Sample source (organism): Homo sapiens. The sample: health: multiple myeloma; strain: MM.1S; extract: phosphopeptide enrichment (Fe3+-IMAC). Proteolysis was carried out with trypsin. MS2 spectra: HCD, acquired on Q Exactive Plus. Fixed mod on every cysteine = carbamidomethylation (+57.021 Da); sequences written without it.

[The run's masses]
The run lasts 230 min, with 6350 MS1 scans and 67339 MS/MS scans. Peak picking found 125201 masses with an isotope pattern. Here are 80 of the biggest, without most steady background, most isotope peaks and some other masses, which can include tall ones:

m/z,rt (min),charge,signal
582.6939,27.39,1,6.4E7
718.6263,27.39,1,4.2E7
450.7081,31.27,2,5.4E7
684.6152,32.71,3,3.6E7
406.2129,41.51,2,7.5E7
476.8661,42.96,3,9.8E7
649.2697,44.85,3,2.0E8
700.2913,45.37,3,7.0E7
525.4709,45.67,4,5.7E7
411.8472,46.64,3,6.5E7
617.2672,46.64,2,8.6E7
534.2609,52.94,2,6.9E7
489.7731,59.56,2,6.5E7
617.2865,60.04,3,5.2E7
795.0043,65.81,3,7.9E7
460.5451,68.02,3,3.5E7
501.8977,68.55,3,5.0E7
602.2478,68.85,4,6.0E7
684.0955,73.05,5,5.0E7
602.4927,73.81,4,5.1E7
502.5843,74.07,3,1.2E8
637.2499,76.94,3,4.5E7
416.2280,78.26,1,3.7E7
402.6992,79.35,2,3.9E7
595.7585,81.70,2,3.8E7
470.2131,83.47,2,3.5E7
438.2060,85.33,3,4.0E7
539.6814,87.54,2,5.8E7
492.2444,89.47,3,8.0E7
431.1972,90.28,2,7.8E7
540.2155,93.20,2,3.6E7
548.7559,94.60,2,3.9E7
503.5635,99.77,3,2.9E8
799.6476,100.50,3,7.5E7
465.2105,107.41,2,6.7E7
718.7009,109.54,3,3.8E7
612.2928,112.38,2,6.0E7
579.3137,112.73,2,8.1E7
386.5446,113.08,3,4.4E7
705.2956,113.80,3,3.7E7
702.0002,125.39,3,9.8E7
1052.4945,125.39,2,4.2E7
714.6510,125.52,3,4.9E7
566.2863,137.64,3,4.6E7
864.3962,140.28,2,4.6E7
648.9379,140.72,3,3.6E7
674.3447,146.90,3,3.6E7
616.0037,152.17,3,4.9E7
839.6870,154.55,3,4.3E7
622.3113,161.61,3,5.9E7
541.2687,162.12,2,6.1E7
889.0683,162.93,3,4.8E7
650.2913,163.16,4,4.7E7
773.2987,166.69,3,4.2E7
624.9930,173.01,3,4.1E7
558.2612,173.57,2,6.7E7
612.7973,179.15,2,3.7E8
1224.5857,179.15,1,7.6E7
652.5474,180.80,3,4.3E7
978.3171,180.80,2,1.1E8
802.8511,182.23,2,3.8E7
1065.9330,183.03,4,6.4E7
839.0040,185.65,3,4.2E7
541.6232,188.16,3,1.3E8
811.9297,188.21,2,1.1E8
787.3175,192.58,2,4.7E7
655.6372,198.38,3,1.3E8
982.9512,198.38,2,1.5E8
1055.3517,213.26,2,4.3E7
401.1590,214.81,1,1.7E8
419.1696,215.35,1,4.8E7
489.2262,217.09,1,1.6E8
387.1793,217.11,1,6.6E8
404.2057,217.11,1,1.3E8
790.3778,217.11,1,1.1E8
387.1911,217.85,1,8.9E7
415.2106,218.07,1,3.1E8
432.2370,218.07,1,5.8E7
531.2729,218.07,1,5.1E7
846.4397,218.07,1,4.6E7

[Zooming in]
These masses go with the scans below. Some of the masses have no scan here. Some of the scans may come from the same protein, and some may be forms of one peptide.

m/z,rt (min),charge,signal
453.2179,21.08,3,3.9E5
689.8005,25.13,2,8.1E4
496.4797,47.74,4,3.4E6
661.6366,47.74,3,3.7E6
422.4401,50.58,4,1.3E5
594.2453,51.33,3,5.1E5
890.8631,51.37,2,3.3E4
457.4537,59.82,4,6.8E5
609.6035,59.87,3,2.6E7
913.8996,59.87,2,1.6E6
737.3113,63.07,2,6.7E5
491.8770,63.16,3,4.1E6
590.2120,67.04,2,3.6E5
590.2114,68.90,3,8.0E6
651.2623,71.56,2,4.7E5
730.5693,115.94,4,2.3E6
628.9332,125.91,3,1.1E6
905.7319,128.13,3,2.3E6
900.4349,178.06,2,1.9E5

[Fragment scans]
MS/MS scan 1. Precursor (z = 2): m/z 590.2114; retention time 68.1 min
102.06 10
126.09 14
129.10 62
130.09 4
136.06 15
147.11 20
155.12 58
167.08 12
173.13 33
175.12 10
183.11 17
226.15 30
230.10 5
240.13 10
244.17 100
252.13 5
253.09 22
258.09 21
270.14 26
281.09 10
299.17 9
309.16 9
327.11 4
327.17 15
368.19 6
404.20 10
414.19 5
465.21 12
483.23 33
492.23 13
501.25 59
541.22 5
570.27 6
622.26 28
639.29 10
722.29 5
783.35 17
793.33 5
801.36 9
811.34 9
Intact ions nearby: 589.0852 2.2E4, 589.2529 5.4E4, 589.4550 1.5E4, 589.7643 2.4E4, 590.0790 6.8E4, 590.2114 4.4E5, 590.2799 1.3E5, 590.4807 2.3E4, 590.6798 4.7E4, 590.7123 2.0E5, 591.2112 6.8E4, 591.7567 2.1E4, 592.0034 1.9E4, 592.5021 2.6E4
Assigned peaks: y1 +K (147.11) | y2 +P (244.17) | y3 +C (404.20) | y4 +P (501.25) | b2 +S[Phospho]L (281.09) | y1-H2O (129.10) | y1-NH3 (130.09) | y2-H2O (226.15) | y5-H3PO4 (570.27) | y8-H3PO4 (801.36) | b2-H3PO4 (183.11) | b3-H3PO4 (270.14) | b4-H3PO4 (327.17) | b5-H3PO4 (414.19) | a2 (253.09) | precursor-H3PO4(2+) (541.22) | int(PC-CO) (230.10) | int(PC) (258.09)
ID: S[Phospho]LSGSS[Phospho]PCPK (95%)
Protein: Serine/arginine repetitive matrix protein 2 (SRRM2, Q9UQ35)

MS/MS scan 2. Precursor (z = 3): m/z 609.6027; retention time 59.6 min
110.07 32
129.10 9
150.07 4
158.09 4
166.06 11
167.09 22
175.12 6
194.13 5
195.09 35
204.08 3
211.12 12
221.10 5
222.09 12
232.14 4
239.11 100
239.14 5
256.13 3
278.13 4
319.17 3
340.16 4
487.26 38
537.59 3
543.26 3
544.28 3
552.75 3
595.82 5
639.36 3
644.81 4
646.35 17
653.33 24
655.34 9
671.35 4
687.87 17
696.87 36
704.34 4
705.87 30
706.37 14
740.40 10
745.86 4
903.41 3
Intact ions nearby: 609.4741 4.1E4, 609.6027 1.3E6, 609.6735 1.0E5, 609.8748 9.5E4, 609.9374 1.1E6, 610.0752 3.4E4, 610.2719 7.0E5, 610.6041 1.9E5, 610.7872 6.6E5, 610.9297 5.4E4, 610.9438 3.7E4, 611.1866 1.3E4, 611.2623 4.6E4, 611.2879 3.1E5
Assigned peaks: y1 +R (175.12) | y2 +G (232.14) | y3 +S (319.17) | y5 +PA (487.26) | b2 +TH (239.11) | b3 +T (340.16) | y1-NH3 (158.09) | y7-H3PO4 (653.33) | y11-H3PO4(2+) (552.75) | y13-H3PO4(2+) (644.81) | y15-H3PO4(2+) (745.86) | b2-H2O (221.10) | a2 (211.12) | int(PAS) (256.13) | immonium H (110.07)
ID: THTTALAGRS[Phospho]PS[Phospho]PASGR (90%)
Protein: Serine/arginine repetitive matrix protein 2 (SRRM2, Q9UQ35)

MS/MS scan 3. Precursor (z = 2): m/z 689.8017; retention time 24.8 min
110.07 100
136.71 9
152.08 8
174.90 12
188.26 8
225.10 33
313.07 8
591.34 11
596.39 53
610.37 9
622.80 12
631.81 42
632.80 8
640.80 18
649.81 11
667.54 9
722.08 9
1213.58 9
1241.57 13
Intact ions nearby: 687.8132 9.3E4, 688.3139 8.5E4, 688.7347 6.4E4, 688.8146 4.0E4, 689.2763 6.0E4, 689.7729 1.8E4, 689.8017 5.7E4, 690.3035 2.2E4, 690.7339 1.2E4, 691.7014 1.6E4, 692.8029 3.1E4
Assigned peaks: y5 (596.39) | b2 +HS (225.10) | precursor-H3PO4(2+) (640.80) | immonium H (110.07)
ID: HSCSGSS[Phospho]PPRVK (45%) / HSCS[Phospho]GSSPPRVK (10%) / HSCSGS[Phospho]SPPRVK (5%)
Protein: Serine/arginine repetitive matrix protein 2 (SRRM2, Q9UQ35), if the peptide is right

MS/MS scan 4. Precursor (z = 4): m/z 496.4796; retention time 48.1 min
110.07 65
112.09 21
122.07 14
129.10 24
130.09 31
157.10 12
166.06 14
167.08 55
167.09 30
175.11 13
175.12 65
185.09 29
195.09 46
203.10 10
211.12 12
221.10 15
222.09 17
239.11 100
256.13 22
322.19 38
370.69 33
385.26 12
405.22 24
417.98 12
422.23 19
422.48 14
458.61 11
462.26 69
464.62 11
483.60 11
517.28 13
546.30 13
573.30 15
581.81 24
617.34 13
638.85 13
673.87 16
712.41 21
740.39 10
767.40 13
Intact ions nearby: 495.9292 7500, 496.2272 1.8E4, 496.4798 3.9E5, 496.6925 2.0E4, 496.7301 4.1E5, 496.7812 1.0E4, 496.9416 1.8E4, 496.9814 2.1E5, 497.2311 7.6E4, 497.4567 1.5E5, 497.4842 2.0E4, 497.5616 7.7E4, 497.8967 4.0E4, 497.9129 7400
Assigned peaks: y1 +R (175.12) | y3(3+) +GR (130.09) | y6(2+) +PAS (322.19) | b2 +TH (239.11) | y8-H3PO4(2+) (405.22) | a2 (211.12) | int(PAS) (256.13) | immonium H (110.07) | immonium R-NH3 (112.09)
ID: THTTALAGRS[Phospho]PS[Phospho]PASGRR (40%) / THTT[Phospho]ALAGRSPS[Phospho]PASGRR (25%) / THT[Phospho]TALAGRSPS[Phospho]PASGRR (15%)
Protein: Serine/arginine repetitive matrix protein 2 (SRRM2, Q9UQ35)

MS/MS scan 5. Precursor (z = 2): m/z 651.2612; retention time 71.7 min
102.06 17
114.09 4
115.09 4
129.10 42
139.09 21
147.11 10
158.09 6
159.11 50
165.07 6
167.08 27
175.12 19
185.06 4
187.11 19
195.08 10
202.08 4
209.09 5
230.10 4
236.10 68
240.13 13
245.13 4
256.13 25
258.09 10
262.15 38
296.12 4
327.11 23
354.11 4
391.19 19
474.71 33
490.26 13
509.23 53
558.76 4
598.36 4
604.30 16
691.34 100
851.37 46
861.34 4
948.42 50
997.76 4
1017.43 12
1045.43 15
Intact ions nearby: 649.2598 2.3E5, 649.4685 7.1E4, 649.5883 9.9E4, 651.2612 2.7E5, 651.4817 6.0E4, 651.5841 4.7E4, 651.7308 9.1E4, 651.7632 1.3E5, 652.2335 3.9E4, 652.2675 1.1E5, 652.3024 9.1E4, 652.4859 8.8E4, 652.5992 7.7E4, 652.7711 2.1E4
Assigned peaks: y1 +R (175.12) | y2 +S (262.15) | y3 +E (391.19) | y4 +V (490.26) | y5 +N (604.30) | y6 +S (691.34) | y7 +C (851.37) | y8 +P (948.42) | y8(2+) (474.71) | b2 +SV (187.11) | b3 +S[Phospho] (354.11) | y1-NH3 (158.09) | y2-NH3 (245.13) | y9-H3PO4(2+) (509.23) | y10-H3PO4(2+) (558.76) | b3-H3PO4 (256.13) | a2 (159.11) | int(SN) (202.08) | int(PC-CO) (230.10) | int(PC) (258.09) | immonium E (102.06)
ID: SVS[Phospho]PCSNVESR (99%)
Protein: Serine/arginine repetitive matrix protein 2 (SRRM2, Q9UQ35)

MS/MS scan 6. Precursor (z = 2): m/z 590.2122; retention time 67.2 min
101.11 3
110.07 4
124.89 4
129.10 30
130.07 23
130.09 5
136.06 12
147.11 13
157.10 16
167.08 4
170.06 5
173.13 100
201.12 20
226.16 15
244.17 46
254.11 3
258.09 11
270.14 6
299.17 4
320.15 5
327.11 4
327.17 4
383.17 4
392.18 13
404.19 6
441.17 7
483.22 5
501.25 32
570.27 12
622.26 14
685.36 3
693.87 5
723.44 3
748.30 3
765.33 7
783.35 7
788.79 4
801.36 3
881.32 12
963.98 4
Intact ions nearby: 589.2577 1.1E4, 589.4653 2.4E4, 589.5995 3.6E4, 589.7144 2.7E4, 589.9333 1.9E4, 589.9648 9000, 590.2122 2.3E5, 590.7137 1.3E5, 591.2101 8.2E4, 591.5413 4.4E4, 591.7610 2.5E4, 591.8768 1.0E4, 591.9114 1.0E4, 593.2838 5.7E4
Same precursor as scan 1. A modification may sit on another residue here, which would move the fragments between the two sites. The peaks in common include scan 1's y1, y2, y3 and y4.
Assigned peaks: y1 +K (147.11) | y2 +P (244.17) | y3 +C (404.19) | y4 +P (501.25) | b2 +SL (201.12) | y1-H2O (129.10) | y1-NH3 (130.09) | y2-H2O (226.16) | y5-H3PO4 (570.27) | y8-H3PO4 (881.32) | y8-H3PO4(2+) (441.17) | b3-H3PO4 (270.14) | b4-H3PO4 (327.17) | a2 (173.13) | int(PC) (258.09) | immonium K (101.11)
ID: SLS[Phospho]GSS[Phospho]PCPK (90%) / SLS[Phospho]GS[Phospho]SPCPK (5%)
Protein: Serine/arginine repetitive matrix protein 2 (SRRM2, Q9UQ35)

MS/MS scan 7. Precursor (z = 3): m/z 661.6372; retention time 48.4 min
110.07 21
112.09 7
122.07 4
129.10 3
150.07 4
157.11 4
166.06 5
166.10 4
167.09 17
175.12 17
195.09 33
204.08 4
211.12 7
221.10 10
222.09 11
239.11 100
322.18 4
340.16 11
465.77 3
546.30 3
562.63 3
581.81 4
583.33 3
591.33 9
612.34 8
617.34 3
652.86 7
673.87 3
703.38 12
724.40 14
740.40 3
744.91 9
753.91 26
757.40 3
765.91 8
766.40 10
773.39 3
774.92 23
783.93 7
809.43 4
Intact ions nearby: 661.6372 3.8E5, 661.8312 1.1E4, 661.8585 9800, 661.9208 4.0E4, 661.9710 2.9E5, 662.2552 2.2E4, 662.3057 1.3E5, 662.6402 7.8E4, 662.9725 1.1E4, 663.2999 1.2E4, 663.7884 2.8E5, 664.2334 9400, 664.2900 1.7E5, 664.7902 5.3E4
Assigned peaks: y1 +R (175.12) | y6(2+) (322.18) | b2 +TH (239.11) | b3 +T (340.16) | y1-H2O (157.11) | y8-H3PO4 (809.43) | y15-H3PO4(2+) (773.39) | b2-H2O (221.10) | a2 (211.12) | immonium H (110.07) | immonium R-NH3 (112.09)
ID: THTTALAGRS[Phospho]PS[Phospho]PASGRR (35%) / THTT[Phospho]ALAGRSPS[Phospho]PASGRR (30%) / THTT[Phospho]ALAGRS[Phospho]PSPASGRR (15%)
Protein: Serine/arginine repetitive matrix protein 2 (SRRM2, Q9UQ35), if the peptide is right

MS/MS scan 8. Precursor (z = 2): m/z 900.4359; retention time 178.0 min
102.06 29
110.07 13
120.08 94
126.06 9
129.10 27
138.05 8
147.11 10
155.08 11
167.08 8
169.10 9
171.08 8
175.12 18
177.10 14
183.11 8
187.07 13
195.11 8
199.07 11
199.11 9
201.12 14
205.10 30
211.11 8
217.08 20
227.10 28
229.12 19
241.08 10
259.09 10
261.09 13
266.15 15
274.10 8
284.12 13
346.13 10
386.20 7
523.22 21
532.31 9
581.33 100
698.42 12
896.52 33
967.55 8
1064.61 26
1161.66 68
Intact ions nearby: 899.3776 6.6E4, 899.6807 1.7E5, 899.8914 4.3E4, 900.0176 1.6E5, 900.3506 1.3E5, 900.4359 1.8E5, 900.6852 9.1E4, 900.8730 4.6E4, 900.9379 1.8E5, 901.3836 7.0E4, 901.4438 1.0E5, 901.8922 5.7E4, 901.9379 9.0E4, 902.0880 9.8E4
Assigned peaks: y1 +R (175.12) | y6 (698.42) | y8 +PT (896.52) | y9 +A (967.55) | y10 +P (1064.61) | y11 +P (1161.66) | y11(2+) (581.33) | int(PPA) (266.15) | int(GPE) (284.12) | immonium E (102.06)
ID: S[Phospho]STGPEPPAPTPLLAER (45%) / SST[Phospho]GPEPPAPTPLLAER (25%) / SS[Phospho]TGPEPPAPTPLLAER (20%)
Protein: Serine/arginine repetitive matrix protein 2 (SRRM2, Q9UQ35)

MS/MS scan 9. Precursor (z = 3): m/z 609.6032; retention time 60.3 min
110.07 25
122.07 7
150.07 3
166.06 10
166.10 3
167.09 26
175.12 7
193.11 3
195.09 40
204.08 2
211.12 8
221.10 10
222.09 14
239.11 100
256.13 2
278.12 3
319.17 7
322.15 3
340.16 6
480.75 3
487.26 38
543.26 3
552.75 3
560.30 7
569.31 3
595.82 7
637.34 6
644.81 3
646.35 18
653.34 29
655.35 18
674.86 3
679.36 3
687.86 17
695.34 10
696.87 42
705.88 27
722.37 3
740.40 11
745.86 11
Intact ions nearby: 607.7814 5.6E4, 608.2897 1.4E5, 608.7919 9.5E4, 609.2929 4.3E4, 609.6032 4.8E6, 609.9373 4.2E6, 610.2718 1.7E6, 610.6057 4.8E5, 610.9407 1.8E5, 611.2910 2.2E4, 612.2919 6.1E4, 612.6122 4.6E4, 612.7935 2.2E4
The same precursor as scan 2. The peaks in common include scan 2's b2, b3, y1, y3 and y5.
Assigned peaks: y1 +R (175.12) | y3 +SG (319.17) | y5 +PA (487.26) | b2 +TH (239.11) | b3 +T (340.16) | y7-H3PO4 (653.34) | y11-H3PO4(2+) (552.75) | y13-H3PO4(2+) (644.81) | y14-H3PO4(2+) (695.34) | y15-H3PO4(2+) (745.86) | b2-H2O (221.10) | b3-H2O (322.15) | a2 (211.12) | int(PAS) (256.13) | immonium H (110.07)
ID: THTTALAGRS[Phospho]PS[Phospho]PASGR (90%) / THTT[Phospho]ALAGRSPS[Phospho]PASGR (5%)
Protein: Serine/arginine repetitive matrix protein 2 (SRRM2, Q9UQ35)

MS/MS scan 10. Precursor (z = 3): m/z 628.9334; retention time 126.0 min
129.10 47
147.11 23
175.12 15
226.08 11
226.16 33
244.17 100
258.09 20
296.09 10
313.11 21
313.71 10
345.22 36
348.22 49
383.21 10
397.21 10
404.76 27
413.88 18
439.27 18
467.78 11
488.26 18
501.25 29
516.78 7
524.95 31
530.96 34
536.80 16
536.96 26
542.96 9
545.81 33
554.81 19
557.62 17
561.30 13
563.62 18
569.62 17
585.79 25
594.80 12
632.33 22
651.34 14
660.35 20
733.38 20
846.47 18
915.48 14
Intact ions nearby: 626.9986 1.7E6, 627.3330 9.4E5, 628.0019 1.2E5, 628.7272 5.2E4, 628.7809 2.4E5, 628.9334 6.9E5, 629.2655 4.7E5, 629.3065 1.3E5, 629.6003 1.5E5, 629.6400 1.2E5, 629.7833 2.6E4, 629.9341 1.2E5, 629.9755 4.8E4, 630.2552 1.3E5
Compared with scan 6, this peptide measures about 705.37 Da heavier. Recurring here: scan 6's y1, y2 and y4.
Assigned peaks: y1 +K (147.11) | y2 +P (244.17) | y4 +PC (501.25) | b5(2+) (313.71) | b6(2+) +S[Phospho] (397.21) | y1-H2O (129.10) | y2-H2O (226.16) | b6-H3PO4(2+) (348.22) | b7-H3PO4(2+) (404.76) | b8-H3PO4(2+) (488.26)
ID: LSLRRS[Phospho]LS[Phospho]GSS[Phospho]PCPK (75%) / LSLRRS[Phospho]LS[Phospho]GS[Phospho]SPCPK (15%)
Protein: Serine/arginine repetitive matrix protein 2 (SRRM2, Q9UQ35)

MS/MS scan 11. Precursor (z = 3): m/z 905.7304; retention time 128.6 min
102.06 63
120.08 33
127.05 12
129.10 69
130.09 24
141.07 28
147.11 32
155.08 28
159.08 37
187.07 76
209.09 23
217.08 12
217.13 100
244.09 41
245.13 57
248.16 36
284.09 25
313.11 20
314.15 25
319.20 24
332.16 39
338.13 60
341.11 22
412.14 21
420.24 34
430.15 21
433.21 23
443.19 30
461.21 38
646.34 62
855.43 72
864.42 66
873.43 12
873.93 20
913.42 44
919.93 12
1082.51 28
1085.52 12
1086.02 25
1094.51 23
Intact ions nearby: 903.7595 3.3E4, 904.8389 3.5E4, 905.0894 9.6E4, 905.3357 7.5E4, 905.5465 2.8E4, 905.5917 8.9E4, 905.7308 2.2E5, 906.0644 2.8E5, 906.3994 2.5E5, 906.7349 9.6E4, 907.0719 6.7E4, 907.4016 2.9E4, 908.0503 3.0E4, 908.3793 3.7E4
Assigned peaks: y1 +K (147.11) | y2 +T (248.16) | y3 +A (319.20) | y4 +T (420.24) | y6 +PE (646.34) | y17(2+) (913.42) | b2 +GE (187.07) | b3 +G (244.09) | b5 +DA (430.15) | y1-H2O (129.10) | y1-NH3 (130.09) | y17-H3PO4(2+) (864.42) | b4-H2O (341.11) | b5-H2O (412.14) | a2 (159.08) | int(PG) (155.08) | int(SE) (217.08) | int(PF-CO) (217.13) | int(PF) (245.13) | int(PFS-H2O) (314.15) | int(PFS) (332.16) | int(PFSE) (461.21) | immonium E (102.06) | immonium F (120.08)
ID: GEGDAPFSEPGTTSTQRPSS[Phospho]PETATK (50%) / GEGDAPFSEPGTTSTQRPS[Phospho]SPETATK (10%) / GEGDAPFSEPGTTS[Phospho]TQRPSSPETATK (10%) / GEGDAPFSEPGTT[Phospho]STQRPSSPETATK (5%)
Protein: Serine/arginine repetitive matrix protein 2 (SRRM2, Q9UQ35), if the peptide is right

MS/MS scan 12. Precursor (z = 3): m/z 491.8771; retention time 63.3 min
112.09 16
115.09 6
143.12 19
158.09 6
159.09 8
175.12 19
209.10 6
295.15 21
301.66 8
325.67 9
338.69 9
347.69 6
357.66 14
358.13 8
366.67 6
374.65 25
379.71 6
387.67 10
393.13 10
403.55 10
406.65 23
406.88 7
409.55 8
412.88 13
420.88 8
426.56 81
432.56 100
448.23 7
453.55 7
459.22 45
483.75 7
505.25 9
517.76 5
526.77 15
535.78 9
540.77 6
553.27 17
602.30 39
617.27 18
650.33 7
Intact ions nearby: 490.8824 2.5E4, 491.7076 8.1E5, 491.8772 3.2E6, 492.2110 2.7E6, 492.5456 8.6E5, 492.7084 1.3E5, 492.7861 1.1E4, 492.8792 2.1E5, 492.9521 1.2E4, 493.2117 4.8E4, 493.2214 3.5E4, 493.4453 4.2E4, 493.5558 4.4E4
Assigned peaks: y1 +R (175.12) | y3 +WS (448.23) | y4 +G (505.25) | y5 +P (602.30) | y5(2+) (301.66) | y6(2+) +R (379.71) | y1-NH3 (158.09) | y8-NH3(2+) (483.75) | y9-H3PO4(2+) (526.77) | b3-H3PO4 (393.13) | b6-H3PO4(2+) (387.67) | precursor-H3PO4(3+) (459.22) | immonium R-NH3 (112.09) | immonium W (159.09)
ID: S[Phospho]RS[Phospho]PQRPGWSR (99%)
Protein: Serine/arginine repetitive matrix protein 2 (SRRM2, Q9UQ35)

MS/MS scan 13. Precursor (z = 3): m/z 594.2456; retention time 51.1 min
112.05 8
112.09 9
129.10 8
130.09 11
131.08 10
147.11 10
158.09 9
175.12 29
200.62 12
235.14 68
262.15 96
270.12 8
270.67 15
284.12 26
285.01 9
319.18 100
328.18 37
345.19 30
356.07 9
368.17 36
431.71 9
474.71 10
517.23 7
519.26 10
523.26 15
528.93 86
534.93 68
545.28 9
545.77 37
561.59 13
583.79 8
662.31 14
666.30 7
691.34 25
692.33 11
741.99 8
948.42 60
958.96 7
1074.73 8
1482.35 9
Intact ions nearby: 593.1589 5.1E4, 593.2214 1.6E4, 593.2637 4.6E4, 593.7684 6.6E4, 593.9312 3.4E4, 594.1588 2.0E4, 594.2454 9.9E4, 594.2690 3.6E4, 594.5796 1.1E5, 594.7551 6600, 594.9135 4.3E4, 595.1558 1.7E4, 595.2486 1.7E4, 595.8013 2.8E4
Compared with scan 5, the neutral mass is about 479.21 Da heavier. Shared peaks include scan 5's y1, y2, y6, y8 and y8(2+). Moved by the same mass: that scan's b2 to 666.30 (b5 here).
Assigned peaks: y1 +R (175.12) | y2 +S (262.15) | y6 (691.34) | y8 +PC (948.42) | y8(2+) (474.71) | b3(2+) +RSR (200.62) | b4(2+) +S[Phospho] (284.12) | b5 +V (666.30) | y1-NH3 (158.09) | b4-H3PO4(2+) (235.14) | b6-H3PO4(2+) (368.17) | precursor-H3PO4(3+) (561.59) | immonium R-NH3 (112.09)
ID: RSRS[Phospho]VS[Phospho]PCSNVESR (95%) / RS[Phospho]RSVS[Phospho]PCSNVESR (5%)
Protein: Serine/arginine repetitive matrix protein 2 (SRRM2, Q9UQ35)

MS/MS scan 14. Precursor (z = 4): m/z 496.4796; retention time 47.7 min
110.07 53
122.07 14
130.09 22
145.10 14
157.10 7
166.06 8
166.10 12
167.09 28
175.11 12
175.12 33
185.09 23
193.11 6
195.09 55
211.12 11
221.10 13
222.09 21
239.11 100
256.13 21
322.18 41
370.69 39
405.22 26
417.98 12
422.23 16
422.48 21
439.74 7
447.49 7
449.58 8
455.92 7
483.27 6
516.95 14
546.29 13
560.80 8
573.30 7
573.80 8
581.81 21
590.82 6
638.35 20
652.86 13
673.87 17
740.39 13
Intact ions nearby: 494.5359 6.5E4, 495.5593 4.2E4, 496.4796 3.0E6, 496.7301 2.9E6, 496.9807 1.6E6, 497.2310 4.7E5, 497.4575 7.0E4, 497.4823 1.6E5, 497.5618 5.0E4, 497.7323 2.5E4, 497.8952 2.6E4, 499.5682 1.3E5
Assigned peaks: y1 +R (175.12) | y3(3+) +GR (130.09) | y6(2+) +PAS (322.18) | b2 +TH (239.11) | y8-H3PO4(2+) (405.22) | y12-H3PO4(2+) (590.82) | b2-H2O (221.10) | a2 (211.12) | int(PAS) (256.13) | immonium H (110.07)
ID: THTT[Phospho]ALAGRSPS[Phospho]PASGRR (40%) / THT[Phospho]TALAGRSPS[Phospho]PASGRR (25%) / THTTALAGRS[Phospho]PS[Phospho]PASGRR (15%)
Protein: Serine/arginine repetitive matrix protein 2 (SRRM2, Q9UQ35), if the peptide is right

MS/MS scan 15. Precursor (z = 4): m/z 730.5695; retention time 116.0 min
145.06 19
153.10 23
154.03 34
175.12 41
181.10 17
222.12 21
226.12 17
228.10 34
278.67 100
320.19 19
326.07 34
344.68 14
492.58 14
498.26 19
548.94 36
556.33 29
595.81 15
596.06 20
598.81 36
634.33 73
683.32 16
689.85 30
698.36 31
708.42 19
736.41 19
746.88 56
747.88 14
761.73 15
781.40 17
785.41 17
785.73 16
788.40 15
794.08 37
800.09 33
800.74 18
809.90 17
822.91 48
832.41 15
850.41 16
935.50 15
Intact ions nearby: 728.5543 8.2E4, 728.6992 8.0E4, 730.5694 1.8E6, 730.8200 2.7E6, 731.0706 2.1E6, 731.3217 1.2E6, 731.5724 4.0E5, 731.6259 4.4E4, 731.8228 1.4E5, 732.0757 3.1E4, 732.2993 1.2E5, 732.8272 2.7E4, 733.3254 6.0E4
Assigned peaks: y1 +R (175.12) | y4 +PQR (556.33) | y4(2+) (278.67) | y11(2+) (683.32) | b2 +SG (145.06) | b3 +T[Phospho] (326.07) | y5-H3PO4(2+) (320.19) | y10-H3PO4(2+) (598.81) | y11-H3PO4(2+) (634.33) | y12-H3PO4(2+) (698.36) | y13-H3PO4(2+) (746.88) | b3-H3PO4 (228.10) | b9-H3PO4 (850.41) | int(PQ) (226.12)
ID: SGT[Phospho]PPRQGSITS[Phospho]PQANEQSVT[Phospho]PQRR (55%) / SGTPPRQGS[Phospho]ITS[Phospho]PQANEQSVT[Phospho]PQRR (5%) / SGT[Phospho]PPRQGSIT[Phospho]SPQANEQSVT[Phospho]PQRR (5%)
Protein: Serine/arginine repetitive matrix protein 2 (SRRM2, Q9UQ35), if the peptide is right

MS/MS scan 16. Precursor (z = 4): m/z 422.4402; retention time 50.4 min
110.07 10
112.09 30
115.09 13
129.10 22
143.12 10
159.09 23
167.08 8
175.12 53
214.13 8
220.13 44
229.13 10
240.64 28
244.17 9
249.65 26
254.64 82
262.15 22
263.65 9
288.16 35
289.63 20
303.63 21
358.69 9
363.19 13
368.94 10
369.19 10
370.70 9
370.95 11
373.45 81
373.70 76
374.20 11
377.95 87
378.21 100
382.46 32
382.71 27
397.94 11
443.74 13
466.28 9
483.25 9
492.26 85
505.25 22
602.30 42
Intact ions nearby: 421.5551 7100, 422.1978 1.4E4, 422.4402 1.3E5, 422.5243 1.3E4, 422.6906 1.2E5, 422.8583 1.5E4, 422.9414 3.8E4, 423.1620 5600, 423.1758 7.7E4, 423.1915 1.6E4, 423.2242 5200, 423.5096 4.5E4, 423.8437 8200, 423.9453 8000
Compared with scan 12, this peptide measures about 213.12 Da heavier. Shared peaks include scan 12's y1, y4 and y5.
Assigned peaks: y1 +R (175.12) | y2 +S (262.15) | y4 +GW (505.25) | y5 +P (602.30) | y7(2+) +QR (443.74) | y8(2+) +P (492.26) | b2 +GR (214.13) | y6-H2O(2+) (370.70) | y8-H2O(2+) (483.25) | b4-H3PO4(2+) (220.13) | b5-H3PO4(2+) (303.63) | precursor-H3PO4(4+) (397.94) | immonium R-NH3 (112.09) | immonium W (159.09)
ID: GRS[Phospho]RS[Phospho]PQRPGWSR (99%)
Protein: Serine/arginine repetitive matrix protein 2 (SRRM2, Q9UQ35)

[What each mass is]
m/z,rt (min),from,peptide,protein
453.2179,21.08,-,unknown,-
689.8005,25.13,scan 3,HSCSGSS[Phospho]PPRVK (only a guess),"SRRM2, if the peptide is right"
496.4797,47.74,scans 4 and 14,THTTALAGRS[Phospho]PS[Phospho]PASGRR (site uncertain),SRRM2
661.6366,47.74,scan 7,THTTALAGRS[Phospho]PS[Phospho]PASGRR (only a guess),"SRRM2, if the peptide is right"
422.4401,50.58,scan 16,GRS[Phospho]RS[Phospho]PQRPGWSR,SRRM2
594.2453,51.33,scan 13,RSRS[Phospho]VS[Phospho]PCSNVESR (site uncertain),SRRM2
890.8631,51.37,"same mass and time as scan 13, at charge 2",RSRS[Phospho]VS[Phospho]PCSNVESR (site uncertain),SRRM2
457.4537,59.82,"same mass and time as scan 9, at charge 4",THTTALAGRS[Phospho]PS[Phospho]PASGR (site uncertain),SRRM2
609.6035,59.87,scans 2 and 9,THTTALAGRS[Phospho]PS[Phospho]PASGR (site uncertain),SRRM2
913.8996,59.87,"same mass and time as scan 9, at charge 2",THTTALAGRS[Phospho]PS[Phospho]PASGR (site uncertain),SRRM2
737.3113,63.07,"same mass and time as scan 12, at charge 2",S[Phospho]RS[Phospho]PQRPGWSR,SRRM2
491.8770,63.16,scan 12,S[Phospho]RS[Phospho]PQRPGWSR,SRRM2
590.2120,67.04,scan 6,SLS[Phospho]GSS[Phospho]PCPK (site uncertain),SRRM2
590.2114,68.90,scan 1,S[Phospho]LSGSS[Phospho]PCPK,SRRM2
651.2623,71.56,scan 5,SVS[Phospho]PCSNVESR,SRRM2
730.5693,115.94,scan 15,SGT[Phospho]PPRQGSITS[Phospho]PQANEQSVT[Phospho]PQRR (uncertain),"SRRM2, if the peptide is right"
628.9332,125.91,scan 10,LSLRRS[Phospho]LS[Phospho]GSS[Phospho]PCPK (site uncertain),SRRM2
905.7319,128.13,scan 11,GEGDAPFSEPGTTSTQRPSS[Phospho]PETATK (uncertain),"SRRM2, if the peptide is right"
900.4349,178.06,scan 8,S[Phospho]STGPEPPAPTPLLAER (site uncertain),SRRM2

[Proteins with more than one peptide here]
- Scans 1, 2, 4, 5, 6, 8, 9, 10, 12, 13 and 16: 9 peptides of Serine/arginine repetitive matrix protein 2 (SRRM2, Q9UQ35). These scans cover residues 286-303, 357-373, 532-544, 773-787 and 949-962 of its 2752 residues. Scans 3, 7, 11, 14 and 15 may belong here too.